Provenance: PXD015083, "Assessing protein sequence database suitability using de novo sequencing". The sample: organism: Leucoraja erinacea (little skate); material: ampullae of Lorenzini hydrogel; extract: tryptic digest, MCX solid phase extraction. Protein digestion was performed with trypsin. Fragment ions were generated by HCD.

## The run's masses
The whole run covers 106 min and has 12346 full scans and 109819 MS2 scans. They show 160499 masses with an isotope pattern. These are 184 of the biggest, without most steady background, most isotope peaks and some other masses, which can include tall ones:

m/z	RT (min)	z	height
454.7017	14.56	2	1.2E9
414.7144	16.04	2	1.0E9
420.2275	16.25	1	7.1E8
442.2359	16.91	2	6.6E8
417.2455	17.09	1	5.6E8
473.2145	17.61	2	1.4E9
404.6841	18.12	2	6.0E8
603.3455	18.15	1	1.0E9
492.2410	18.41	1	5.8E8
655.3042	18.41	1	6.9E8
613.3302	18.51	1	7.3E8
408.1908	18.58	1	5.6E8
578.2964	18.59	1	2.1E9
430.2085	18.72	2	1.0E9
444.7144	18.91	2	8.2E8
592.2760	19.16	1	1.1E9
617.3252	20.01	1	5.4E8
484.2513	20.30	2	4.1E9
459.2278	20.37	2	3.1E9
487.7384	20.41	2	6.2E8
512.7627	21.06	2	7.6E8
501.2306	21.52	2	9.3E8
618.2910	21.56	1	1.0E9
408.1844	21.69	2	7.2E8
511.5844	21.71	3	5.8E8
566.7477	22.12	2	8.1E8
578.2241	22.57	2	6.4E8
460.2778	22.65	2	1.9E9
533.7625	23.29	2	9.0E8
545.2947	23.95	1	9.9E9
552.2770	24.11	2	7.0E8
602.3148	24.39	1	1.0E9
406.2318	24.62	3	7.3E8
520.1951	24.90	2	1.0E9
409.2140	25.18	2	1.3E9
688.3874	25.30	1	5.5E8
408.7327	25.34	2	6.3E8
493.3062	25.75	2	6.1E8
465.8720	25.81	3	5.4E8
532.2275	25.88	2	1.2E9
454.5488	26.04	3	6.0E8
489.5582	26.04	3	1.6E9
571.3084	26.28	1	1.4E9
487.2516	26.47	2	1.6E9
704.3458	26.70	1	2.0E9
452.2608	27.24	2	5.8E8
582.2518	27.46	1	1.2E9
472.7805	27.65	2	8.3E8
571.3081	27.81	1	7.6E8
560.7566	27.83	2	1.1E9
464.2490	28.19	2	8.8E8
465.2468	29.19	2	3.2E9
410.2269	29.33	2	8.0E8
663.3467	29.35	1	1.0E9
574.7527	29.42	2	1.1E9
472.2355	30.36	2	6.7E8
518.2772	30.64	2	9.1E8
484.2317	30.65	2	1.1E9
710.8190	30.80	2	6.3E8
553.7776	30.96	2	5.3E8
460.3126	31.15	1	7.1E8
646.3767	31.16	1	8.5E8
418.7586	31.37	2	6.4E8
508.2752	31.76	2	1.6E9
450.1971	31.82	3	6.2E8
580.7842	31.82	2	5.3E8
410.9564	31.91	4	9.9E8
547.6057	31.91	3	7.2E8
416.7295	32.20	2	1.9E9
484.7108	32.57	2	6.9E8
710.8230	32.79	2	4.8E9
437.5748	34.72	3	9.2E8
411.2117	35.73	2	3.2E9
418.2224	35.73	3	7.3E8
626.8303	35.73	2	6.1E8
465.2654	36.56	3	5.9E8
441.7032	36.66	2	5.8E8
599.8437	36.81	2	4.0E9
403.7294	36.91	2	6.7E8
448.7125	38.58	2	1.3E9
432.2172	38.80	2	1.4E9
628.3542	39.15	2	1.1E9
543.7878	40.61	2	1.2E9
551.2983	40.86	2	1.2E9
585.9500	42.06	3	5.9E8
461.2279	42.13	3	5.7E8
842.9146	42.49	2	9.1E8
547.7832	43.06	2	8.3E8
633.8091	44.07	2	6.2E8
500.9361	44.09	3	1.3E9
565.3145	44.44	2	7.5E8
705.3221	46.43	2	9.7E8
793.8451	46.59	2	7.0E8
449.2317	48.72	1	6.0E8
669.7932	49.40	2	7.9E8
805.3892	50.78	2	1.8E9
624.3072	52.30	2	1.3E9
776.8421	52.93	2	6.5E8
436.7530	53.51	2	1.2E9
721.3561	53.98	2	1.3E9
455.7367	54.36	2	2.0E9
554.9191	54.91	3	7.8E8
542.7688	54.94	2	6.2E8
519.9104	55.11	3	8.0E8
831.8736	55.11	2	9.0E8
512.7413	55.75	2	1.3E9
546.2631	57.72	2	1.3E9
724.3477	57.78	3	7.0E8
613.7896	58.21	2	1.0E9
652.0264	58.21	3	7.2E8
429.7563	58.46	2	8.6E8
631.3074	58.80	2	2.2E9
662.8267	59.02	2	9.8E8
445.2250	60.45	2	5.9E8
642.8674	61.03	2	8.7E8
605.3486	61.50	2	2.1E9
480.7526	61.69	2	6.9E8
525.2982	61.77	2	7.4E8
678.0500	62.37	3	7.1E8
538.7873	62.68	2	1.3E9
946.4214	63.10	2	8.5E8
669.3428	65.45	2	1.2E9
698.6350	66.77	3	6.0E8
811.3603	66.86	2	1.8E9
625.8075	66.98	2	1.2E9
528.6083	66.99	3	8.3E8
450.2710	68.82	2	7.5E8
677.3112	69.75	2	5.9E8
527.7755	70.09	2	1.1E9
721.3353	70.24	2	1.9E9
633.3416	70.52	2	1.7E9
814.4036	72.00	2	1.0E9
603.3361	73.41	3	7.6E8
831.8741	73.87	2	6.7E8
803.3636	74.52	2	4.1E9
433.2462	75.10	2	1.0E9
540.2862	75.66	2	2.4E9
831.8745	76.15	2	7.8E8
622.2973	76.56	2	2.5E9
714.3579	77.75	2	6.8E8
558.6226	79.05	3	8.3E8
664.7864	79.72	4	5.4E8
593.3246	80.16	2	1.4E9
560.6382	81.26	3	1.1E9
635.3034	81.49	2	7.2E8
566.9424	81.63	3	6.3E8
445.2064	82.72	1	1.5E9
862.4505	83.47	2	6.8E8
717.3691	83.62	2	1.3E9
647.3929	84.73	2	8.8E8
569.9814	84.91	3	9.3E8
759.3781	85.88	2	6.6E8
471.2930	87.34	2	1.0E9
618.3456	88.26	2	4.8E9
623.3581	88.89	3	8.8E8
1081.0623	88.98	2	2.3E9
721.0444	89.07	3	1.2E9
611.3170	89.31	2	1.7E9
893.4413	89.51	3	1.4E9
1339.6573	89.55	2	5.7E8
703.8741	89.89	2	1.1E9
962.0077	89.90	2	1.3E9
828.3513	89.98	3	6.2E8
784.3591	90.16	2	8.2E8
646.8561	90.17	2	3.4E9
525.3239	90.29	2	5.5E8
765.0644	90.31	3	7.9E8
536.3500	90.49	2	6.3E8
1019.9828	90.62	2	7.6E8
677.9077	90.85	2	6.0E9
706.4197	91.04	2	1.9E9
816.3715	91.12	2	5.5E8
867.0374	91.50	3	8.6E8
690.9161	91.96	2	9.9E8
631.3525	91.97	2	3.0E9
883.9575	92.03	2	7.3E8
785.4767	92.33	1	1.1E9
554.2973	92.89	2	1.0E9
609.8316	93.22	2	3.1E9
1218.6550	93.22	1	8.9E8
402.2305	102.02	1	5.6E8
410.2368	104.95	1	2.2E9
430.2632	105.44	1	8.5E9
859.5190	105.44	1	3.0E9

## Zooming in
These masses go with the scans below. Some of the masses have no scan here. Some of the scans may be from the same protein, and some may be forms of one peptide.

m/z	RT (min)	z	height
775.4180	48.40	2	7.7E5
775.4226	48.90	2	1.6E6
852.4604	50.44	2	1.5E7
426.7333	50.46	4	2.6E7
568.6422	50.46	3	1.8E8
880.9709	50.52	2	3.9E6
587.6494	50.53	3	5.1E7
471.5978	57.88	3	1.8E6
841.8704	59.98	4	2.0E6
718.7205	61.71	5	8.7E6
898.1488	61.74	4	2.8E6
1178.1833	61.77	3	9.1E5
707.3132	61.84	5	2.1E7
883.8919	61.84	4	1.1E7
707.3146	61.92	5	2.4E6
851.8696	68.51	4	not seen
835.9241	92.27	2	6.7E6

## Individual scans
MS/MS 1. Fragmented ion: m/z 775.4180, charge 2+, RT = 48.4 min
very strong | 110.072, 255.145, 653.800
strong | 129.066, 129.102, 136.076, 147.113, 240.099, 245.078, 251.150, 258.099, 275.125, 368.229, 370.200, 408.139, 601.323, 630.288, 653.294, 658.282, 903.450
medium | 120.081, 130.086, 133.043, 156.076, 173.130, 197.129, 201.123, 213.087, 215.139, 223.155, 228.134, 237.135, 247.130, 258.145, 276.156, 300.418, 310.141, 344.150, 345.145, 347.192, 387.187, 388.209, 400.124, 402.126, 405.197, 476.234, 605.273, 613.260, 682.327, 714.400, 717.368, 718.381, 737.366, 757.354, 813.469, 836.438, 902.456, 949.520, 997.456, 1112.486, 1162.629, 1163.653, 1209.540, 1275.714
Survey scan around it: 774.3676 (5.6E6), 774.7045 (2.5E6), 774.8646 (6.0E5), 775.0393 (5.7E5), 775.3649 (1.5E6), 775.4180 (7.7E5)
Matches: {"HHLSYVVLPVEEK": "90%"}
Protein: Haptoglobin (J7FHC4, Leucoraja erinaceus)
Fragment assignments: 147.11 is y1; 276.16 is y2; 405.20 is y3; 601.32 is y5; 714.40 is y6; 813.47 is y7; 1162.63 is y10; 1275.71 is y11; 275.13 is b2; 388.21 is b3; 737.37 is b6; 836.44 is b7; 949.52 is b8; 129.10 is y1-H2O; 130.09 is y1-NH3; 258.15 is y2-H2O; 387.19 is y3-H2O; 370.20 is b3-H2O; 247.13 is a2; 110.07 is immonium H; 136.08 is immonium Y

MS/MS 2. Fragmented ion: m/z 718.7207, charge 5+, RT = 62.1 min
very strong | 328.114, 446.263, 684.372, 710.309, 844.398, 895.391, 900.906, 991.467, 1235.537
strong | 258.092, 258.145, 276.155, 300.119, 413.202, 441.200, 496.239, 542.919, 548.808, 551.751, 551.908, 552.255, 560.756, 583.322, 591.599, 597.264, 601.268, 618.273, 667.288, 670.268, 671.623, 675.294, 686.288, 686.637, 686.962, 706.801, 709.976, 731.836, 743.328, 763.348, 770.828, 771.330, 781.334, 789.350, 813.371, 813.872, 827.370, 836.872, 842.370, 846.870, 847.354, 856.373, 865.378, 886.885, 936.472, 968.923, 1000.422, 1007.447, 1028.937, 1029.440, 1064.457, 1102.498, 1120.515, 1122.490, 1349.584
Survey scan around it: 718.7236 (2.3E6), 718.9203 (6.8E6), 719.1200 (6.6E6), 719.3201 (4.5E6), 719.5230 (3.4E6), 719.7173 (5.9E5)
Matches: {"[+57.0215]-APC[+57.0215]VEHFSSHHHGLFPDDLNDEFC[+57.0215]THGLEK": "50%"}
Protein: Haptoglobin (J7FHC4, Leucoraja erinaceus), if the peptide is right
Fragment assignments: 276.16 is y2; 446.26 is y4; 583.32 is y5; 684.37 is y6; 844.40 is y7; 991.47 is y8; 496.24 is y8²⁺; 1120.52 is y9; 560.76 is y9²⁺; 1235.54 is y10; 618.27 is y10²⁺; 1349.58 is y11; 675.29 is y11²⁺; 731.84 is y12²⁺; 789.35 is y13²⁺; 846.87 is y14²⁺; 895.39 is y15²⁺; 597.26 is y15³⁺; 968.92 is y16²⁺; 1122.49 is y19²⁺; 770.83 is b13²⁺; 827.37 is b14²⁺; 551.91 is b14³⁺; 900.91 is b15²⁺; 671.62 is b17³⁺; 1064.46 is b18²⁺; 709.98 is b18³⁺; 258.15 is y2-H2O; 1102.50 is y9-H2O; 551.75 is y9-H2O²⁺; 886.89 is y15-NH3²⁺; 258.09 is internal PC[+57.0215]; 328.11 is internal PDD; 441.20 is internal PDDL; 670.27 is internal PDDLND; 710.31 is b18³⁺ 13C; 771.33 is b13²⁺ 13C

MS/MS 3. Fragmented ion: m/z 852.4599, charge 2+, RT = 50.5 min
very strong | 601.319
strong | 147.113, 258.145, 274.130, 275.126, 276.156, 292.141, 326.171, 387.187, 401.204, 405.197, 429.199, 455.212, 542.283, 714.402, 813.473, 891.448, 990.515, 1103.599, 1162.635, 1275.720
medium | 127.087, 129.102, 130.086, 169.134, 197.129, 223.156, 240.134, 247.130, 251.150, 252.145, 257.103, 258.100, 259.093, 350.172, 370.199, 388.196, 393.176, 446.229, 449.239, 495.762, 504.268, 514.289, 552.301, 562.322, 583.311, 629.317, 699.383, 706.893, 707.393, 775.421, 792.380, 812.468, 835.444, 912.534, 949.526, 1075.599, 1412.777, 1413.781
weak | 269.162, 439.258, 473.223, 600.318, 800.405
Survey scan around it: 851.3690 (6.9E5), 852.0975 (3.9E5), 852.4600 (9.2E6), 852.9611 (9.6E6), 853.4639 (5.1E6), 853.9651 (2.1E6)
Against scan 1, the neutral mass is about 154.08 Da heavier. Shared peaks include scan 1's y1, y2, y3, y5, y6, y7, y10 and y11. Shifted by that mass: scan 1's b2 to 429.20 (b4 here), b3 to 542.28 (b5 here), b6 to 891.45 (b8 here), b7 to 990.52 (b9 here), b8 to 1103.60 (b10 here).
Matches: {"GPHHLSYVVLPVEEK": "99%"}
Protein: Haptoglobin (J7FHC4, Leucoraja erinaceus)
Fragment assignments: 147.11 is y1; 276.16 is y2; 405.20 is y3; 504.27 is y4; 601.32 is y5; 714.40 is y6; 813.47 is y7; 912.53 is y8; 1075.60 is y9; 1162.64 is y10; 1275.72 is y11; 1412.78 is y12; 706.89 is y12²⁺; 775.42 is y13²⁺; 292.14 is b3; 429.20 is b4; 542.28 is b5; 629.32 is b6; 792.38 is b7; 891.45 is b8; 446.23 is b8²⁺; 990.52 is b9; 495.76 is b9²⁺; 1103.60 is b10; 552.30 is b10²⁺; 129.10 is y1-H2O; 130.09 is y1-NH3; 258.15 is y2-H2O; 387.19 is y3-H2O; 583.31 is y5-H2O; 274.13 is b3-H2O; 127.09 is a2; 401.20 is a4; 514.29 is a5; 169.13 is internal PV-CO; 197.13 is internal PV; 223.16 is internal HL-CO; 247.13 is internal HH-CO; 251.15 is internal HL; 259.09 is internal EE; 275.13 is internal HH; 326.17 is internal PVE; 350.17 is internal SYV; 439.26 is internal LPVE; 449.24 is internal SYVV; 455.21 is internal PVEE; 707.39 is y12²⁺ 13C; 1413.78 is y12 13C

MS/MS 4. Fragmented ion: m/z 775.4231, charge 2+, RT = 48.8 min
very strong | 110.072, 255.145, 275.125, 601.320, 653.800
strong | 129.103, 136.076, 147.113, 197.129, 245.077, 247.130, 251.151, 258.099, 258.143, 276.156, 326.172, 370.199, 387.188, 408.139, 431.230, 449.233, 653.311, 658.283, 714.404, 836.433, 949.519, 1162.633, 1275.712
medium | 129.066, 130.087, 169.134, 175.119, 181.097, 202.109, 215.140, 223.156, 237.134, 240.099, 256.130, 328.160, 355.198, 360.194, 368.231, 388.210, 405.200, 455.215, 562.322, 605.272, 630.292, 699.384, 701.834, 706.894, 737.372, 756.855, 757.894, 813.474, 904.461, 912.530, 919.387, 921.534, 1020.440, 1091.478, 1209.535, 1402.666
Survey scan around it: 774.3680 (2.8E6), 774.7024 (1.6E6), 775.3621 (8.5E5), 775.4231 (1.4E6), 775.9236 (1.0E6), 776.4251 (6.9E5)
Same precursor as scan 1 and at about the same time. Shared peaks include that scan's y1, y2, y3, y5, y6, y7, y10 and y11.
Matches: {"HHLSYVVLPVEEK": "99%"}
Protein: Haptoglobin (J7FHC4, Leucoraja erinaceus)
Fragment assignments: 147.11 is y1; 276.16 is y2; 405.20 is y3; 601.32 is y5; 714.40 is y6; 813.47 is y7; 912.53 is y8; 1162.63 is y10; 1275.71 is y11; 706.89 is y12²⁺; 275.13 is b2; 388.21 is b3; 737.37 is b6; 836.43 is b7; 949.52 is b8; 129.10 is y1-H2O; 130.09 is y1-NH3; 258.14 is y2-H2O; 387.19 is y3-H2O; 370.20 is b3-H2O; 247.13 is a2; 921.53 is a8; 169.13 is internal PV-CO; 197.13 is internal PV; 223.16 is internal HL-CO; 251.15 is internal HL; 326.17 is internal PVE; 455.22 is internal PVEE; 110.07 is immonium H; 136.08 is immonium Y

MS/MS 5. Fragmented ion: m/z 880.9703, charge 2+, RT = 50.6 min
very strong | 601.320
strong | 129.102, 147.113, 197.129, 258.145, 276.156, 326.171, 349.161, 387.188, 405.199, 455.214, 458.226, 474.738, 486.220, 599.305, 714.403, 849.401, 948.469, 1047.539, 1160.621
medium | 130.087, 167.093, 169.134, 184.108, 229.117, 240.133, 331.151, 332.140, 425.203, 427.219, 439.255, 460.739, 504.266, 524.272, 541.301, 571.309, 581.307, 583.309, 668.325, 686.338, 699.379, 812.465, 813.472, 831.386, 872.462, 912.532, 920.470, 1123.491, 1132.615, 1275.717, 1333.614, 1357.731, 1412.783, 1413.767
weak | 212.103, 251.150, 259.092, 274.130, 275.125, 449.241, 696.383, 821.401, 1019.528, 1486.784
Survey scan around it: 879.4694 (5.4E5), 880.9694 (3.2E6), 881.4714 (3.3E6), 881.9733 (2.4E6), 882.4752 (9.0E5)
Compared with scan 3, the neutral mass is about 57.02 Da heavier. The peaks in common include scan 3's y3, y4, y5, y6, y7, y8, y11 and y12. Moved by the same mass: that scan's b3 to 349.16, b4 to 486.22, b5 to 599.31, b6 to 686.34, b7 to 849.40.
Matches: {"[+57.0215]-GPHHLSYVVLPVEEK": "70%"}
Protein: Haptoglobin (J7FHC4, Leucoraja erinaceus), if the peptide is right
Fragment assignments: 147.11 is y1; 276.16 is y2; 405.20 is y3; 504.27 is y4; 601.32 is y5; 714.40 is y6; 813.47 is y7; 912.53 is y8; 1275.72 is y11; 1412.78 is y12; 212.10 is b2; 349.16 is b3; 486.22 is b4; 599.31 is b5; 686.34 is b6; 849.40 is b7; 425.20 is b7²⁺; 948.47 is b8; 474.74 is b8²⁺; 1047.54 is b9; 524.27 is b9²⁺; 1160.62 is b10; 129.10 is y1-H2O; 130.09 is y1-NH3; 258.15 is y2-H2O; 387.19 is y3-H2O; 583.31 is y5-H2O; 331.15 is b3-H2O; 668.33 is b6-H2O; 831.39 is b7-H2O; 184.11 is a2; 458.23 is a4; 571.31 is a5; 821.40 is a7; 920.47 is a8; 872.46 is precursor-NH3²⁺; 169.13 is internal PV-CO; 197.13 is internal PV; 229.12 is internal VE; 251.15 is internal HL; 259.09 is internal EE; 275.13 is internal HH; 326.17 is internal PVE; 439.26 is internal LPVE; 449.24 is internal SYVV; 455.21 is internal PVEE

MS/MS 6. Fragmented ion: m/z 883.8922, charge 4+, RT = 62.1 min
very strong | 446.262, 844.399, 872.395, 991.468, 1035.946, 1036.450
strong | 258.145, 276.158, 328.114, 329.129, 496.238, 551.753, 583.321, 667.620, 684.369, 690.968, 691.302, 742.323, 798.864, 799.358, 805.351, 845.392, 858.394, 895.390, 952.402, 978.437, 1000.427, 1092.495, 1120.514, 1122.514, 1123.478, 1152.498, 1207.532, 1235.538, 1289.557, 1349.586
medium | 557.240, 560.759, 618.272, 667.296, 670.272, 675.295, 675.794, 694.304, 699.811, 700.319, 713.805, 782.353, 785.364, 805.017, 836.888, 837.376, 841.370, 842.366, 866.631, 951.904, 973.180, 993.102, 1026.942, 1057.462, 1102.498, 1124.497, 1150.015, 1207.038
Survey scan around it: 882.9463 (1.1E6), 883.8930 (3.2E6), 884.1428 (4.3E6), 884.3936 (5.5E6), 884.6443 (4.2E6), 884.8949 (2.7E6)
Matches: {"APC[+57.0215]VEHFSSHHHGLFPDDLNDEFC[+57.0215]THGLEK": "99%"}
Protein: Haptoglobin (J7FHC4, Leucoraja erinaceus)
Fragment assignments: 276.16 is y2; 446.26 is y4; 583.32 is y5; 684.37 is y6; 844.40 is y7; 991.47 is y8; 496.24 is y8²⁺; 1120.51 is y9; 560.76 is y9²⁺; 1235.54 is y10; 618.27 is y10²⁺; 1349.59 is y11; 675.30 is y11²⁺; 895.39 is y15²⁺; 1122.51 is y19²⁺; 329.13 is b3; 557.24 is b5; 694.30 is b6; 841.37 is b7; 1152.50 is b10; 1289.56 is b11; 713.81 is b12²⁺; 742.32 is b13²⁺; 798.86 is b14²⁺; 872.40 is b15²⁺; 978.44 is b17²⁺; 1035.95 is b18²⁺; 690.97 is b18³⁺; 1092.50 is b19²⁺; 1207.04 is b21²⁺; 805.02 is b21³⁺; 258.15 is y2-H2O; 1102.50 is y9-H2O; 551.75 is y9-H2O²⁺; 1026.94 is b18-H2O²⁺; 1124.50 is a10; 328.11 is internal PDD; 670.27 is internal PDDLND; 675.79 is y11²⁺ 13C; 691.30 is b18³⁺ 13C; 805.35 is b21³⁺ 13C; 1036.45 is b18²⁺ 13C; 1207.53 is b21²⁺ 13C

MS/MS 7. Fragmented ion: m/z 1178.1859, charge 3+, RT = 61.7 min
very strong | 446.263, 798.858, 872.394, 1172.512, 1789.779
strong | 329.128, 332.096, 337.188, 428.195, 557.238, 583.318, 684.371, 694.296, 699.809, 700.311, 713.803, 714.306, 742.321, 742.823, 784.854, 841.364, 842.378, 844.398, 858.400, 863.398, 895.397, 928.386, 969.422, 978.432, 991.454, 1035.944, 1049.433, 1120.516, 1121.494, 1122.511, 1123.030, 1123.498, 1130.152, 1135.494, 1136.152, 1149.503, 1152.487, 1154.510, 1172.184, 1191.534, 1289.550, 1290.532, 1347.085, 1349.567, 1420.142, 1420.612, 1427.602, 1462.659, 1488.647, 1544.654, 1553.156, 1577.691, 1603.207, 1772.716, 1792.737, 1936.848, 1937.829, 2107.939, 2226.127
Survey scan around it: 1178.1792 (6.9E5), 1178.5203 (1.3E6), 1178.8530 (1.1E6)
The same neutral mass as scan 6, at another charge and at about the same time. Recurring here: scan 6's y5, y6, y7, y8, y9, y11, y15²⁺ and y19²⁺.
Matches: {"APC[+57.0215]VEHFSSHHHGLFPDDLNDEFC[+57.0215]THGLEK": "98%"}
Protein: Haptoglobin (J7FHC4, Leucoraja erinaceus)
Fragment assignments: 446.26 is y4; 583.32 is y5; 684.37 is y6; 844.40 is y7; 991.45 is y8; 1120.52 is y9; 1349.57 is y11; 1462.66 is y12; 1577.69 is y13; 1789.78 is y15; 895.40 is y15²⁺; 1936.85 is y16; 1122.51 is y19²⁺; 1420.14 is y24²⁺; 1488.65 is y25²⁺; 1553.16 is y26²⁺; 1154.51 is y29³⁺; 329.13 is b3; 428.20 is b4; 557.24 is b5; 694.30 is b6; 841.36 is b7; 928.39 is b8; 1152.49 is b10; 1289.55 is b11; 713.80 is b12²⁺; 742.32 is b13²⁺; 798.86 is b14²⁺; 872.39 is b15²⁺; 978.43 is b17²⁺; 1035.94 is b18²⁺; 1149.50 is b20²⁺; 1772.72 is y15-NH3; 1544.65 is y26-NH3²⁺; 863.40 is b15-H2O²⁺; 1937.83 is b17-H2O; 969.42 is b17-H2O²⁺; 1172.18 is precursor-H2O³⁺; 1172.51 is precursor-NH3³⁺; 714.31 is b12²⁺ 13C; 742.82 is b13²⁺ 13C

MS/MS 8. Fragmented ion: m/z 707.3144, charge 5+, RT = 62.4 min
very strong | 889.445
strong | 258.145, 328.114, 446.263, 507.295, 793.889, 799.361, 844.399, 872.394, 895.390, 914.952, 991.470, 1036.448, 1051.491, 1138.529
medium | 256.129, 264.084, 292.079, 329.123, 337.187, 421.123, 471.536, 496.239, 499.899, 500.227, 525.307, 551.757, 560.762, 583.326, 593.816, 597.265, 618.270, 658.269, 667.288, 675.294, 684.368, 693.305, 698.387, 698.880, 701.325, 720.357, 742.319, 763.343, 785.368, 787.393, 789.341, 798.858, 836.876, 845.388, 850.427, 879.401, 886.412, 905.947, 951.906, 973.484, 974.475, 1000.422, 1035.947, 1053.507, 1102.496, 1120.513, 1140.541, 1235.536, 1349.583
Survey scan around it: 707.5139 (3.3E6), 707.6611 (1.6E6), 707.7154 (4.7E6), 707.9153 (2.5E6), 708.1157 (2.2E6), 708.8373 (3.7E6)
Same neutral mass as scan 7, at another charge. The peaks in common include that scan's y4, y5, y6, y7, y8, y9, y11 and y15²⁺.
Matches: {"APC[+57.0215]VEHFSSHHHGLFPDDLNDEFC[+57.0215]THGLEK": "90%"}
Protein: Haptoglobin (J7FHC4, Leucoraja erinaceus)
Fragment assignments: 446.26 is y4; 583.33 is y5; 684.37 is y6; 844.40 is y7; 991.47 is y8; 496.24 is y8²⁺; 1120.51 is y9; 560.76 is y9²⁺; 1235.54 is y10; 618.27 is y10²⁺; 1349.58 is y11; 675.29 is y11²⁺; 789.34 is y13²⁺; 895.39 is y15²⁺; 597.27 is y15³⁺; 329.12 is b3; 742.32 is b13²⁺; 798.86 is b14²⁺; 872.39 is b15²⁺; 1035.95 is b18²⁺; 258.15 is y2-H2O; 1102.50 is y9-H2O; 551.76 is y9-H2O²⁺; 328.11 is internal PDD; 799.36 is b14²⁺ 13C; 1036.45 is b18²⁺ 13C

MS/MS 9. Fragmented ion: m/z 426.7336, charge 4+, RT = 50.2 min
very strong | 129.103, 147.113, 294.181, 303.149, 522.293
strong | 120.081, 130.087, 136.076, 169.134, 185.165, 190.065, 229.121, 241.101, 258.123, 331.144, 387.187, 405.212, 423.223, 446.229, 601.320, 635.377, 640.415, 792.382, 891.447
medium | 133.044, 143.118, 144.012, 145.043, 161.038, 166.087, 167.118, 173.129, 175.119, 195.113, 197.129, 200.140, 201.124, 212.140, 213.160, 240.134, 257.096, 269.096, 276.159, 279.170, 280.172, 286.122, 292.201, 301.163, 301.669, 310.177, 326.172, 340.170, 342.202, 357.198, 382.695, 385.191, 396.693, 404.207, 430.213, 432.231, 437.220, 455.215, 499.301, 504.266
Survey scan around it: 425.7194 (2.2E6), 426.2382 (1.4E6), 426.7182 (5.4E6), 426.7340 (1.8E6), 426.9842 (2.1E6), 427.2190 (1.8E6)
The same neutral mass as scan 3, at another charge and at about the same time. The peaks in common include that scan's b7, b8, b8²⁺, y1, y2, y4 and y5.
Matches: {"GPHHLSYVVLPVEEK": "90%"}
Protein: Haptoglobin (J7FHC4, Leucoraja erinaceus)
Fragment assignments: 147.11 is y1; 276.16 is y2; 504.27 is y4; 601.32 is y5; 301.16 is y5²⁺; 792.38 is b7; 396.69 is b7²⁺; 891.45 is b8; 446.23 is b8²⁺; 129.10 is y1-H2O; 130.09 is y1-NH3; 387.19 is y3-H2O; 437.22 is b8-H2O²⁺; 326.17 is internal PVE; 455.22 is internal PVEE; 136.08 is immonium Y

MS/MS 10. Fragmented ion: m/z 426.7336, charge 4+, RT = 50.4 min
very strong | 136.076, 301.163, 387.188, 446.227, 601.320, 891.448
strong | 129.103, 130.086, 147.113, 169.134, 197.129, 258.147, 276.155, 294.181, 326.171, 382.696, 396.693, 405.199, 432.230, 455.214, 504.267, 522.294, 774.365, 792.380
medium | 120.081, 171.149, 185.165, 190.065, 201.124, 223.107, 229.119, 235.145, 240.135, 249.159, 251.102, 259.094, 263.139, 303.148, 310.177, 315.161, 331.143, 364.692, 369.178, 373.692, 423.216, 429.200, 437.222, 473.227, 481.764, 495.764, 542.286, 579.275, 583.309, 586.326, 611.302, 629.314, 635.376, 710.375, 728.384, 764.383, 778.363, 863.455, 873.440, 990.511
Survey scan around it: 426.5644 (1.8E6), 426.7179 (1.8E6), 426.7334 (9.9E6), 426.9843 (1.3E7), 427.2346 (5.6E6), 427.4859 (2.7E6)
Same precursor as scan 9 and at about the same time. Recurring here: that scan's b7²⁺, b8, b8²⁺, y1, y2, y4, y5 and y5²⁺.
Matches: {"GPHHLSYVVLPVEEK": "99%"}
Protein: Haptoglobin (J7FHC4, Leucoraja erinaceus)
Fragment assignments: 147.11 is y1; 276.16 is y2; 405.20 is y3; 504.27 is y4; 601.32 is y5; 301.16 is y5²⁺; 429.20 is b4; 542.29 is b5; 629.31 is b6; 315.16 is b6²⁺; 792.38 is b7; 396.69 is b7²⁺; 891.45 is b8; 446.23 is b8²⁺; 990.51 is b9; 495.76 is b9²⁺; 129.10 is y1-H2O; 130.09 is y1-NH3; 258.15 is y2-H2O; 387.19 is y3-H2O; 583.31 is y5-H2O; 611.30 is b6-H2O; 774.37 is b7-H2O; 873.44 is b8-H2O; 437.22 is b8-H2O²⁺; 764.38 is a7; 863.46 is a8; 169.13 is internal PV-CO; 197.13 is internal PV; 201.12 is internal LS; 223.11 is internal SY-CO; 229.12 is internal VE; 235.15 is internal YV-CO; 251.10 is internal SY; 259.09 is internal EE; 263.14 is internal YV; 326.17 is internal PVE; 455.21 is internal PVEE; 136.08 is immonium Y

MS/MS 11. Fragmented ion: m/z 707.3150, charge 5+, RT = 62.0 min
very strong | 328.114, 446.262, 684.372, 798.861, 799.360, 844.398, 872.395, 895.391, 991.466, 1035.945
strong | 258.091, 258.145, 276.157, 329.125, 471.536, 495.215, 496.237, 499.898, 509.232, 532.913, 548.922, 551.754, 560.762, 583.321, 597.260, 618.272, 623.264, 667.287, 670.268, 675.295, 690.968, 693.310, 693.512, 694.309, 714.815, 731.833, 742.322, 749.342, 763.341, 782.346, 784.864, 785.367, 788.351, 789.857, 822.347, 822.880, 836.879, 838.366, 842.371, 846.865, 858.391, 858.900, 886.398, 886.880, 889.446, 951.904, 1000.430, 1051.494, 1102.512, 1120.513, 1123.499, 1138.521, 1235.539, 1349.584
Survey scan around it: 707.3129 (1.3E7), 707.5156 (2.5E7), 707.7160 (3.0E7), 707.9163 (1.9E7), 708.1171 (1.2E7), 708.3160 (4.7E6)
Same neutral mass as scan 6, in a different charge state and at about the same time. The peaks in common include scan 6's y8²⁺, y9, y9²⁺, y10, y10²⁺, y11, y11²⁺ and y15²⁺.
Matches: {"APC[+57.0215]VEHFSSHHHGLFPDDLNDEFC[+57.0215]THGLEK": "99%"}
Protein: Haptoglobin (J7FHC4, Leucoraja erinaceus)
Fragment assignments: 276.16 is y2; 446.26 is y4; 583.32 is y5; 684.37 is y6; 844.40 is y7; 991.47 is y8; 496.24 is y8²⁺; 1120.51 is y9; 560.76 is y9²⁺; 1235.54 is y10; 618.27 is y10²⁺; 1349.58 is y11; 675.30 is y11²⁺; 731.83 is y12²⁺; 846.87 is y14²⁺; 895.39 is y15²⁺; 597.26 is y15³⁺; 329.13 is b3; 742.32 is b13²⁺; 495.22 is b13³⁺; 798.86 is b14²⁺; 532.91 is b14³⁺; 872.40 is b15²⁺; 1035.95 is b18²⁺; 690.97 is b18³⁺; 258.15 is y2-H2O; 1102.51 is y9-H2O; 551.75 is y9-H2O²⁺; 886.88 is y15-NH3²⁺; 789.86 is b14-H2O²⁺; 258.09 is internal PC[+57.0215]; 328.11 is internal PDD; 623.26 is internal PC[+57.0215]VEH; 670.27 is internal PDDLND; 799.36 is b14²⁺ 13C

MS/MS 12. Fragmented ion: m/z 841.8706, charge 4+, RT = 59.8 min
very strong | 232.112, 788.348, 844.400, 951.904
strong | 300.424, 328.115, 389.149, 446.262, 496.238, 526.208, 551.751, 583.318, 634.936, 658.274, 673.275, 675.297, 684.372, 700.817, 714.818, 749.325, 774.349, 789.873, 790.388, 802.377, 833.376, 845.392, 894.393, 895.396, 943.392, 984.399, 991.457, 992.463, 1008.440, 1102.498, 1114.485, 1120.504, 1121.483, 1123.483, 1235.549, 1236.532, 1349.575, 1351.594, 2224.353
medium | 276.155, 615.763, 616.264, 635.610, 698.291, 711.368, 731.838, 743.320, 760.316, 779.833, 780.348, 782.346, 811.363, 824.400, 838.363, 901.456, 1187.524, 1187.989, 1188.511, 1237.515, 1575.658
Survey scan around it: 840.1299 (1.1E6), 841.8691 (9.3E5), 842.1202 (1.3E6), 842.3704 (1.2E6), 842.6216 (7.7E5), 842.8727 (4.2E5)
Relative to scan 8, this peptide measures about 168.08 Da lighter. Shared peaks include that scan's y7, y8, y8²⁺, y9, y10, y11, y11²⁺ and y15²⁺. Shifted by that mass, divided by the ion's charge: scan 8's b13²⁺ to 658.27 (b11²⁺ here), b14²⁺ to 714.82 (b12²⁺ here), b15²⁺ to 788.35 (b13²⁺ here), b18²⁺ to 951.90 (b16²⁺ here).
Matches: {"C[+57.0215]VEHFSSHHHGLFPDDLNDEFC[+57.0215]THGLEK": "99%"}
Protein: Haptoglobin (J7FHC4, Leucoraja erinaceus)
Fragment assignments: 276.16 is y2; 446.26 is y4; 583.32 is y5; 684.37 is y6; 844.40 is y7; 991.46 is y8; 496.24 is y8²⁺; 1120.50 is y9; 1235.55 is y10; 1349.58 is y11; 675.30 is y11²⁺; 731.84 is y12²⁺; 895.40 is y15²⁺; 389.15 is b3; 526.21 is b4; 673.28 is b5; 760.32 is b6; 984.40 is b8; 658.27 is b11²⁺; 714.82 is b12²⁺; 788.35 is b13²⁺; 894.39 is b15²⁺; 951.90 is b16²⁺; 634.94 is b16³⁺; 1008.44 is b17²⁺; 1187.52 is b20²⁺; 1102.50 is y9-H2O; 551.75 is y9-H2O²⁺; 780.35 is y13-H2O²⁺; 838.36 is y14-NH3²⁺; 1114.49 is b19-NH3²⁺; 232.11 is a2; 328.12 is internal PDD; 992.46 is y8 13C

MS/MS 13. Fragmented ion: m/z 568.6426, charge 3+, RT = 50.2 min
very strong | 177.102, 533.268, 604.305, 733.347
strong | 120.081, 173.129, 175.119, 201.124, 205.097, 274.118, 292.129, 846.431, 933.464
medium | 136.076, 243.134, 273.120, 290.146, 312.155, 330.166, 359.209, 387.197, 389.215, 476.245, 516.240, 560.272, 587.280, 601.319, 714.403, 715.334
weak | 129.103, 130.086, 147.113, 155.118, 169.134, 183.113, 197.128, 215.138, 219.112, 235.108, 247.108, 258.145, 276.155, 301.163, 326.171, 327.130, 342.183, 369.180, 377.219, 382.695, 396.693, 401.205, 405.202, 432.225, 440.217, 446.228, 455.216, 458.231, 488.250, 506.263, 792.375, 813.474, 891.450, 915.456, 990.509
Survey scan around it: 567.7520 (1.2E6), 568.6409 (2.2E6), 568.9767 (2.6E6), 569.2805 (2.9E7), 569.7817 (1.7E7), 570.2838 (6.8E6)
The same neutral mass as scan 9, at another charge and at about the same time. Recurring here: scan 9's b7, b7²⁺, b8, b8²⁺, y1, y2, y5 and y5²⁺.
Matches: {"GPHHLSYVVLPVEEK": "90%"}
Protein: Haptoglobin (J7FHC4, Leucoraja erinaceus)
Fragment assignments: 147.11 is y1; 276.16 is y2; 405.20 is y3; 601.32 is y5; 301.16 is y5²⁺; 714.40 is y6; 813.47 is y7; 792.38 is b7; 396.69 is b7²⁺; 891.45 is b8; 446.23 is b8²⁺; 990.51 is b9; 129.10 is y1-H2O; 130.09 is y1-NH3; 258.15 is y2-H2O; 136.08 is immonium Y

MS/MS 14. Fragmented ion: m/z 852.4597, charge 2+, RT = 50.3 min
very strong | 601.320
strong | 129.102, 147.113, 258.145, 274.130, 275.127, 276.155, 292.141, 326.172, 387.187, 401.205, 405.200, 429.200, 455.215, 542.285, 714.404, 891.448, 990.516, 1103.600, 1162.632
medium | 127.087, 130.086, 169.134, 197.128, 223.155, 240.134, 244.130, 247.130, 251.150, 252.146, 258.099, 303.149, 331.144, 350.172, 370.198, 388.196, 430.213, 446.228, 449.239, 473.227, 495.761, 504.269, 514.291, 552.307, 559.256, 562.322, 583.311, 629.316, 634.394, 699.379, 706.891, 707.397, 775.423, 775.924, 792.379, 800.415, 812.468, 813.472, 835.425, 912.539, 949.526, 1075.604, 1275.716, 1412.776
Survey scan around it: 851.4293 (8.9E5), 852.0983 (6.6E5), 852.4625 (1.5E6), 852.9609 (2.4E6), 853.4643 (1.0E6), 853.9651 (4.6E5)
Same precursor as scan 3 and at about the same time. The peaks in common include scan 3's y7, y8, y9, y10, y11, y12, y12²⁺ and y13²⁺.
Matches: {"GPHHLSYVVLPVEEK": "99%"}
Protein: Haptoglobin (J7FHC4, Leucoraja erinaceus)
Fragment assignments: 147.11 is y1; 276.16 is y2; 405.20 is y3; 504.27 is y4; 601.32 is y5; 714.40 is y6; 813.47 is y7; 912.54 is y8; 1075.60 is y9; 1162.63 is y10; 1275.72 is y11; 1412.78 is y12; 706.89 is y12²⁺; 775.42 is y13²⁺; 292.14 is b3; 429.20 is b4; 542.29 is b5; 629.32 is b6; 792.38 is b7; 891.45 is b8; 446.23 is b8²⁺; 990.52 is b9; 495.76 is b9²⁺; 1103.60 is b10; 552.31 is b10²⁺; 129.10 is y1-H2O; 130.09 is y1-NH3; 258.15 is y2-H2O; 387.19 is y3-H2O; 583.31 is y5-H2O; 274.13 is b3-H2O; 127.09 is a2; 401.21 is a4; 514.29 is a5; 169.13 is internal PV-CO; 197.13 is internal PV; 223.16 is internal HL-CO; 247.13 is internal HH-CO; 251.15 is internal HL; 275.13 is internal HH; 326.17 is internal PVE; 350.17 is internal SYV; 449.24 is internal SYVV; 455.22 is internal PVEE; 707.40 is y12²⁺ 13C; 775.92 is y13²⁺ 13C

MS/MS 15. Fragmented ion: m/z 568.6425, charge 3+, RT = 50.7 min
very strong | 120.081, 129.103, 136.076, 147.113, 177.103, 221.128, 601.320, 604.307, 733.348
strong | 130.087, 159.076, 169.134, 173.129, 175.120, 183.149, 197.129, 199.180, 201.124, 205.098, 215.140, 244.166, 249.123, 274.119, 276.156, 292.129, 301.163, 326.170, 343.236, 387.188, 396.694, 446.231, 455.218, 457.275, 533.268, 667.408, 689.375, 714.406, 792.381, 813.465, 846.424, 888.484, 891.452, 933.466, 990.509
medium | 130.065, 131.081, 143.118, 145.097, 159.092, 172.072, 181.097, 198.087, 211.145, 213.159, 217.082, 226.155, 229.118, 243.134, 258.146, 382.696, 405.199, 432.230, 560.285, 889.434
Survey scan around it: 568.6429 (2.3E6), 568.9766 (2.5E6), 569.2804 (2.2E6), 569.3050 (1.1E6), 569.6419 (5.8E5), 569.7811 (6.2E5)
The same precursor as scan 13. The peaks in common include that scan's b9, y1, y2, y3, y5, y5²⁺, y6 and y7.
Matches: {"GPHHLSYVVLPVEEK": "99%"}
Protein: Haptoglobin (J7FHC4, Leucoraja erinaceus)
Fragment assignments: 147.11 is y1; 276.16 is y2; 405.20 is y3; 601.32 is y5; 301.16 is y5²⁺; 714.41 is y6; 813.47 is y7; 792.38 is b7; 396.69 is b7²⁺; 891.45 is b8; 446.23 is b8²⁺; 990.51 is b9; 129.10 is y1-H2O; 130.09 is y1-NH3; 258.15 is y2-H2O; 387.19 is y3-H2O; 326.17 is internal PVE; 455.22 is internal PVEE; 136.08 is immonium Y

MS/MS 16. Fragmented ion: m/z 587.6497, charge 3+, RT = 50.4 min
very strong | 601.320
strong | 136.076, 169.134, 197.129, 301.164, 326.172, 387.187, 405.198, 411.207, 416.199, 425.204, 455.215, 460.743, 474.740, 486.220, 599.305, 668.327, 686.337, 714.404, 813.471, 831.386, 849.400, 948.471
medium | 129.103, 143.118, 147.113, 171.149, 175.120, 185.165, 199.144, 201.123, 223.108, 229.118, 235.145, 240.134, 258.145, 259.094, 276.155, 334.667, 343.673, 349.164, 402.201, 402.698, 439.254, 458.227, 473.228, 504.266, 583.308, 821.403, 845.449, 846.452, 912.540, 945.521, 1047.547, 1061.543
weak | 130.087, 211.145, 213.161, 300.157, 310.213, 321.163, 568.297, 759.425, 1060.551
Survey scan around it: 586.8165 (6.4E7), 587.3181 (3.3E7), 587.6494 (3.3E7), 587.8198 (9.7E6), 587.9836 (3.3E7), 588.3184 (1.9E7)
Compared with scan 13, this peptide measures about 57.02 Da heavier. The peaks in common include scan 13's y1, y2, y3, y5, y5²⁺, y6 and y7. Moved by the same mass, divided by the ion's charge: scan 13's b7 to 849.40, b7²⁺ to 425.20, b8 to 948.47, b8²⁺ to 474.74, b9 to 1047.55.
Matches: {"[+57.0215]-GPHHLSYVVLPVEEK": "75%"}
Protein: Haptoglobin (J7FHC4, Leucoraja erinaceus), if the peptide is right
Fragment assignments: 147.11 is y1; 276.16 is y2; 405.20 is y3; 504.27 is y4; 601.32 is y5; 301.16 is y5²⁺; 714.40 is y6; 813.47 is y7; 912.54 is y8; 349.16 is b3; 486.22 is b4; 599.31 is b5; 300.16 is b5²⁺; 686.34 is b6; 343.67 is b6²⁺; 849.40 is b7; 425.20 is b7²⁺; 948.47 is b8; 474.74 is b8²⁺; 1047.55 is b9; 129.10 is y1-H2O; 130.09 is y1-NH3; 258.15 is y2-H2O; 387.19 is y3-H2O; 583.31 is y5-H2O; 668.33 is b6-H2O; 334.67 is b6-H2O²⁺; 831.39 is b7-H2O; 416.20 is b7-H2O²⁺; 458.23 is a4; 821.40 is a7; 169.13 is internal PV-CO; 171.15 is internal VV-CO; 185.17 is internal VL-CO; 197.13 is internal PV; 199.14 is internal VV; 201.12 is internal LS; 211.15 is internal LP; 213.16 is internal VL; 229.12 is internal VE; 259.09 is internal EE; 310.21 is internal VLP; 326.17 is internal PVE; 439.25 is internal LPVE; 455.22 is internal PVEE; 136.08 is immonium Y

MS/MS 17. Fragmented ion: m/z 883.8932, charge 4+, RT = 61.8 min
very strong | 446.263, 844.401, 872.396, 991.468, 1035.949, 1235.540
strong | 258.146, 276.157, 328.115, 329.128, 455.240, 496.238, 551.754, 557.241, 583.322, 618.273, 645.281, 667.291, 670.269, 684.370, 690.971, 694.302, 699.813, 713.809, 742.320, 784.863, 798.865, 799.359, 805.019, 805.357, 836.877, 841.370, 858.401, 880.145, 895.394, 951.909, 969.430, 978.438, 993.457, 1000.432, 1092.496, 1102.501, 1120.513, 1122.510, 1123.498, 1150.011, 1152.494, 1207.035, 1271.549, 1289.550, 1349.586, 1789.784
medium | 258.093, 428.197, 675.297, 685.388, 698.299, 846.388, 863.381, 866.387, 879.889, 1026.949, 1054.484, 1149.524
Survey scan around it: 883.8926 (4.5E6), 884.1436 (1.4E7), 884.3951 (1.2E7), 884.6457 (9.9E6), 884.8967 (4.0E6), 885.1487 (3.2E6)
The same precursor as scan 6 and at about the same time. Shared peaks include that scan's y8²⁺, y9, y10, y10²⁺, y11, y11²⁺, y15²⁺ and y19²⁺.
Matches: {"APC[+57.0215]VEHFSSHHHGLFPDDLNDEFC[+57.0215]THGLEK": "95%"}
Protein: Haptoglobin (J7FHC4, Leucoraja erinaceus)
Fragment assignments: 276.16 is y2; 446.26 is y4; 583.32 is y5; 684.37 is y6; 844.40 is y7; 991.47 is y8; 496.24 is y8²⁺; 1120.51 is y9; 1235.54 is y10; 618.27 is y10²⁺; 1349.59 is y11; 675.30 is y11²⁺; 1789.78 is y15; 895.39 is y15²⁺; 1122.51 is y19²⁺; 329.13 is b3; 428.20 is b4; 557.24 is b5; 694.30 is b6; 841.37 is b7; 1152.49 is b10; 1289.55 is b11; 645.28 is b11²⁺; 713.81 is b12²⁺; 742.32 is b13²⁺; 798.87 is b14²⁺; 872.40 is b15²⁺; 978.44 is b17²⁺; 1035.95 is b18²⁺; 690.97 is b18³⁺; 1092.50 is b19²⁺; 1149.52 is b20²⁺; 1207.04 is b21²⁺; 805.02 is b21³⁺; 1271.55 is b22²⁺; 258.15 is y2-H2O; 1102.50 is y9-H2O; 551.75 is y9-H2O²⁺; 969.43 is b17-H2O²⁺; 1026.95 is b18-H2O²⁺; 258.09 is internal PC[+57.0215]; 328.12 is internal PDD; 455.24 is internal HGLF; 670.27 is internal PDDLND; 799.36 is b14²⁺ 13C; 805.36 is b21³⁺ 13C

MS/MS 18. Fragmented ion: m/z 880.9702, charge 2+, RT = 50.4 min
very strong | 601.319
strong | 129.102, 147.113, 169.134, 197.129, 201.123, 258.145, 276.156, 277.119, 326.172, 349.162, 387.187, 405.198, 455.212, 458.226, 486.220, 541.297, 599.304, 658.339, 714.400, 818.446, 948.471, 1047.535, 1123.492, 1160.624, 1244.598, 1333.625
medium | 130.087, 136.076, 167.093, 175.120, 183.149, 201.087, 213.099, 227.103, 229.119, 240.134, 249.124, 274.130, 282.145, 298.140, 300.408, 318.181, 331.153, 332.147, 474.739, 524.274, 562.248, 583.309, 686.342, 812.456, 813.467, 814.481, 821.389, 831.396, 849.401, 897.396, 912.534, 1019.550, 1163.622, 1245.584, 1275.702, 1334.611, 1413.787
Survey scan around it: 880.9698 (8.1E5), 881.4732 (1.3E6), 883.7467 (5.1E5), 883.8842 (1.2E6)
Relative to scan 13, the neutral mass is about 57.02 Da heavier. Recurring here: that scan's y1, y2, y3, y5, y6 and y7. Shifted by that mass, divided by the ion's charge: scan 13's b7 to 849.40, b8 to 948.47, b8²⁺ to 474.74, b9 to 1047.54.
Matches: {"[+57.0215]-GPHHLSYVVLPVEEK": "70%"}
Protein: Haptoglobin (J7FHC4, Leucoraja erinaceus), if the peptide is right
Fragment assignments: 147.11 is y1; 276.16 is y2; 405.20 is y3; 601.32 is y5; 714.40 is y6; 813.47 is y7; 912.53 is y8; 349.16 is b3; 486.22 is b4; 599.30 is b5; 686.34 is b6; 849.40 is b7; 948.47 is b8; 474.74 is b8²⁺; 1047.54 is b9; 524.27 is b9²⁺; 1160.62 is b10; 129.10 is y1-H2O; 130.09 is y1-NH3; 258.15 is y2-H2O; 387.19 is y3-H2O; 583.31 is y5-H2O; 331.15 is b3-H2O; 831.40 is b7-H2O; 458.23 is a4; 658.34 is a6; 169.13 is internal PV-CO; 197.13 is internal PV; 201.12 is internal LS; 229.12 is internal VE; 326.17 is internal PVE; 455.21 is internal PVEE; 136.08 is immonium Y

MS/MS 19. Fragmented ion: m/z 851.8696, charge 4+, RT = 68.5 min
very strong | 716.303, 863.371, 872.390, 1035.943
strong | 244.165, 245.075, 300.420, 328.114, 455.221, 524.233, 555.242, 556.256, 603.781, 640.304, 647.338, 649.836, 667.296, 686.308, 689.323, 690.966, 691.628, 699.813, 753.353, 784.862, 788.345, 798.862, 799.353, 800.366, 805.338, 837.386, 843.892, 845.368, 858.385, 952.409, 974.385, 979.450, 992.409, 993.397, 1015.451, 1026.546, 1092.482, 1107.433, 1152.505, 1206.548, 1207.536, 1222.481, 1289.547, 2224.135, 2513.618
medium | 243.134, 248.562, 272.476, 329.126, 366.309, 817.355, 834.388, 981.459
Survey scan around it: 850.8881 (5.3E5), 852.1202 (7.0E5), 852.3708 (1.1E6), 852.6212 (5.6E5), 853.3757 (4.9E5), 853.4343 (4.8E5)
Relative to scan 8, the neutral mass is about 128.09 Da lighter. Recurring here: scan 8's b3, b14²⁺, b15²⁺ and b18²⁺. Shifted by that mass: that scan's y7 to 716.30 (y6 here), y8 to 863.37 (y7 here), y9 to 992.41 (y8 here), y10 to 1107.43 (y9 here).
Matches: {"APC[+57.0215]VEHFSSHHHGLFPDDLNDEFC[+57.0215]THGLE": "90%"}
Protein: Haptoglobin (J7FHC4, Leucoraja erinaceus)
Fragment assignments: 455.22 is y4; 716.30 is y6; 863.37 is y7; 992.41 is y8; 1107.43 is y9; 329.13 is b3; 1152.51 is b10; 1289.55 is b11; 798.86 is b14²⁺; 872.39 is b15²⁺; 1035.94 is b18²⁺; 690.97 is b18³⁺; 1092.48 is b19²⁺; 243.13 is y2-H2O; 845.37 is y7-H2O; 974.39 is y8-H2O; 952.41 is y16-H2O²⁺; 245.08 is internal DE; 328.11 is internal PDD; 555.24 is internal PDDLN

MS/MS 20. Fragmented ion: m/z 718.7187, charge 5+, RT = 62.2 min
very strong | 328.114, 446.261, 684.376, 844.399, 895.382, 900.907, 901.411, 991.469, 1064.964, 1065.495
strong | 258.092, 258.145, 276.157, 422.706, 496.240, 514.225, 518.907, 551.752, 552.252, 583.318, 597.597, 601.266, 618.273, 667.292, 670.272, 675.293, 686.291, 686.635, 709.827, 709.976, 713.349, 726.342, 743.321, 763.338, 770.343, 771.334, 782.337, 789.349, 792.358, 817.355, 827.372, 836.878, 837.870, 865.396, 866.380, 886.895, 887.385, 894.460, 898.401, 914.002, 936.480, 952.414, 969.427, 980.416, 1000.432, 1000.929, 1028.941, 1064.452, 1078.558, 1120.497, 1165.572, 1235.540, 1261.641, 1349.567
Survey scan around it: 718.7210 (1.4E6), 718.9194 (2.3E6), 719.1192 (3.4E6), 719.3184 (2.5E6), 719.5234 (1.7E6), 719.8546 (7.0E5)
Matches: {"[+57.0215]-APC[+57.0215]VEHFSSHHHGLFPDDLNDEFC[+57.0215]THGLEK": "45%"}
Protein: Haptoglobin (J7FHC4, Leucoraja erinaceus), if the peptide is right
Fragment assignments: 276.16 is y2; 446.26 is y4; 583.32 is y5; 684.38 is y6; 844.40 is y7; 422.71 is y7²⁺; 991.47 is y8; 496.24 is y8²⁺; 1120.50 is y9; 1235.54 is y10; 618.27 is y10²⁺; 1349.57 is y11; 675.29 is y11²⁺; 789.35 is y13²⁺; 895.38 is y15²⁺; 898.40 is b7; 514.23 is b13³⁺; 827.37 is b14²⁺; 900.91 is b15²⁺; 1064.45 is b18²⁺; 709.98 is b18³⁺; 258.15 is y2-H2O; 551.75 is y9-H2O²⁺; 552.25 is y9-NH3²⁺; 837.87 is y14-H2O²⁺; 258.09 is internal PC[+57.0215]; 328.11 is internal PDD; 670.27 is internal PDDLND; 901.41 is b15²⁺ 13C

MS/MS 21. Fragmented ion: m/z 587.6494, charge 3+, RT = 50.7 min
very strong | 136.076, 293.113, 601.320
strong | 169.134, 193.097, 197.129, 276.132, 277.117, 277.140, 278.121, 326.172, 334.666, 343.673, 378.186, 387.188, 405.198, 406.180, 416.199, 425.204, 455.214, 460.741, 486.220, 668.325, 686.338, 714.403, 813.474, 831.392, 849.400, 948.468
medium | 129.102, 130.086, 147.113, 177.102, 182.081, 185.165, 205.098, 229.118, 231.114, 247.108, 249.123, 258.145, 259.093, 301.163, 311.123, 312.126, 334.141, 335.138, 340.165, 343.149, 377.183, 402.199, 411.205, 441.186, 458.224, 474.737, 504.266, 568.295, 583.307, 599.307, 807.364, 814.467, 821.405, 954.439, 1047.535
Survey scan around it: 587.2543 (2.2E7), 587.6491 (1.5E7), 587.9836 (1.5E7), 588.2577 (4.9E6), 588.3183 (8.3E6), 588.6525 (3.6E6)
Relative to scan 13, this peptide measures about 57.02 Da heavier. Recurring here: scan 13's y1, y3, y5, y5²⁺, y6 and y7. Moved by the same mass, divided by the ion's charge: scan 13's b7 to 849.40, b7²⁺ to 425.20, b8 to 948.47, b8²⁺ to 474.74, b9 to 1047.54.
Matches: {"[+57.0215]-GPHHLSYVVLPVEEK": "70%"}
Protein: Haptoglobin (J7FHC4, Leucoraja erinaceus), if the peptide is right
Fragment assignments: 147.11 is y1; 405.20 is y3; 504.27 is y4; 601.32 is y5; 301.16 is y5²⁺; 714.40 is y6; 813.47 is y7; 486.22 is b4; 599.31 is b5; 686.34 is b6; 343.67 is b6²⁺; 849.40 is b7; 425.20 is b7²⁺; 948.47 is b8; 474.74 is b8²⁺; 1047.54 is b9; 129.10 is y1-H2O; 130.09 is y1-NH3; 258.15 is y2-H2O; 387.19 is y3-H2O; 583.31 is y5-H2O; 668.33 is b6-H2O; 334.67 is b6-H2O²⁺; 831.39 is b7-H2O; 416.20 is b7-H2O²⁺; 458.22 is a4; 821.41 is a7; 169.13 is internal PV-CO; 197.13 is internal PV; 229.12 is internal VE; 259.09 is internal EE; 326.17 is internal PVE; 455.21 is internal PVEE; 136.08 is immonium Y

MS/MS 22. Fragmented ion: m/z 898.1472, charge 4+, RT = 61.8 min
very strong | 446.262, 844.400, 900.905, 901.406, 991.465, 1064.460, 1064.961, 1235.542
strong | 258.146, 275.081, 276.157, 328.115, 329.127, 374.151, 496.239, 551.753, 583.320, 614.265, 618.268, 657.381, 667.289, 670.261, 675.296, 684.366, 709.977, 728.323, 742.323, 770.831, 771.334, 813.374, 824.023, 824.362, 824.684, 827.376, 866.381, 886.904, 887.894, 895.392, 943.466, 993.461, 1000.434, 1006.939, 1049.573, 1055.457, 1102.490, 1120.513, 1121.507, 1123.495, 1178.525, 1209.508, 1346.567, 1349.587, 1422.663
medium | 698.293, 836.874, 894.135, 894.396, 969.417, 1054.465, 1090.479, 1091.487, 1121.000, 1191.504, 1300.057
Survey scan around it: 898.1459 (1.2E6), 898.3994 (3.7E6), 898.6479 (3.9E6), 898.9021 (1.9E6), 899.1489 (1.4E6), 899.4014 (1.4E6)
Matches: no reliable match

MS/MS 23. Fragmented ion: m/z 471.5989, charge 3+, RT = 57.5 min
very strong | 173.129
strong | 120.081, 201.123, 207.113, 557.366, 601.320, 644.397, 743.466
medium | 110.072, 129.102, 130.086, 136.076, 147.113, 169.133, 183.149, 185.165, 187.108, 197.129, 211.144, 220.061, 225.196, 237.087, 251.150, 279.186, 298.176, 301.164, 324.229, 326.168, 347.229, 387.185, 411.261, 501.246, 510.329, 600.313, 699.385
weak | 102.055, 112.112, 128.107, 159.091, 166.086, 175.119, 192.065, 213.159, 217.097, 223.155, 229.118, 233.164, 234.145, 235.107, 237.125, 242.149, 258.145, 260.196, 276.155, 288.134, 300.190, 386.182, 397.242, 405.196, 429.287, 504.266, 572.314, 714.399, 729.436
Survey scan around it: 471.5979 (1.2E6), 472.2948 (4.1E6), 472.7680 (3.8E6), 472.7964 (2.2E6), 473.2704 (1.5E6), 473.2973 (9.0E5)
Relative to scan 1, the neutral mass is about 137.05 Da lighter. Shared peaks include scan 1's y1, y2, y3, y5 and y6. Moved by the same mass: scan 1's b6 to 600.31 (b5 here), b7 to 699.39 (b6 here).
Matches: {"HLSYVVLPVEEK": "99%"}
Protein: Haptoglobin (J7FHC4, Leucoraja erinaceus)
Fragment assignments: 147.11 is y1; 276.16 is y2; 405.20 is y3; 504.27 is y4; 601.32 is y5; 301.16 is y5²⁺; 714.40 is y6; 251.15 is b2; 501.25 is b4; 600.31 is b5; 699.39 is b6; 129.10 is y1-H2O; 130.09 is y1-NH3; 258.15 is y2-H2O; 387.19 is y3-H2O; 223.16 is a2; 326.17 is internal PVE; 102.06 is immonium E; 110.07 is immonium H; 136.08 is immonium Y

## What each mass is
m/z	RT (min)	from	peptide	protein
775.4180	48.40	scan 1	HHLSYVVLPVEEK	Haptoglobin (J7FHC4)
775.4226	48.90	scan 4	HHLSYVVLPVEEK	Haptoglobin (J7FHC4)
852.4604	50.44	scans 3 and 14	GPHHLSYVVLPVEEK	Haptoglobin (J7FHC4)
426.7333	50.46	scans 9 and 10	GPHHLSYVVLPVEEK	Haptoglobin (J7FHC4)
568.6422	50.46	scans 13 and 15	GPHHLSYVVLPVEEK	Haptoglobin (J7FHC4)
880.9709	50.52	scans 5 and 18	[+57.0215]-GPHHLSYVVLPVEEK (uncertain)	Haptoglobin (J7FHC4), if the peptide is right
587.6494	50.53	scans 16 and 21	[+57.0215]-GPHHLSYVVLPVEEK (uncertain)	Haptoglobin (J7FHC4), if the peptide is right
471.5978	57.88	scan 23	HLSYVVLPVEEK	Haptoglobin (J7FHC4)
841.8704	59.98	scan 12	C[+57.0215]VEHFSSHHHGLFPDDLNDEFC[+57.0215]THGLEK	Haptoglobin (J7FHC4)
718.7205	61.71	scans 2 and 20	[+57.0215]-APC[+57.0215]VEHFSSHHHGLFPDDLNDEFC[+57.0215]THGLEK (only a guess)	Haptoglobin (J7FHC4), if the peptide is right
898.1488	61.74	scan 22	no label	-
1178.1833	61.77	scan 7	APC[+57.0215]VEHFSSHHHGLFPDDLNDEFC[+57.0215]THGLEK	Haptoglobin (J7FHC4)
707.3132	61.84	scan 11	APC[+57.0215]VEHFSSHHHGLFPDDLNDEFC[+57.0215]THGLEK	Haptoglobin (J7FHC4)
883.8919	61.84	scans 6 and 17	APC[+57.0215]VEHFSSHHHGLFPDDLNDEFC[+57.0215]THGLEK	Haptoglobin (J7FHC4)
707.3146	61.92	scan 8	APC[+57.0215]VEHFSSHHHGLFPDDLNDEFC[+57.0215]THGLEK	Haptoglobin (J7FHC4)
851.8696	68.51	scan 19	APC[+57.0215]VEHFSSHHHGLFPDDLNDEFC[+57.0215]THGLE	Haptoglobin (J7FHC4)
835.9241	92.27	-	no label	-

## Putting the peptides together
- Scans 1, 3, 4, 6, 7, 8, 9, 10, 11, 12, 13, 14, 15, 17, 19 and 23: 6 peptides of Haptoglobin (J7FHC4, Leucoraja erinaceus). These scans cover residues 315-359 of its 417 residues. Scans 2, 5, 16, 18, 20 and 21 may belong here too.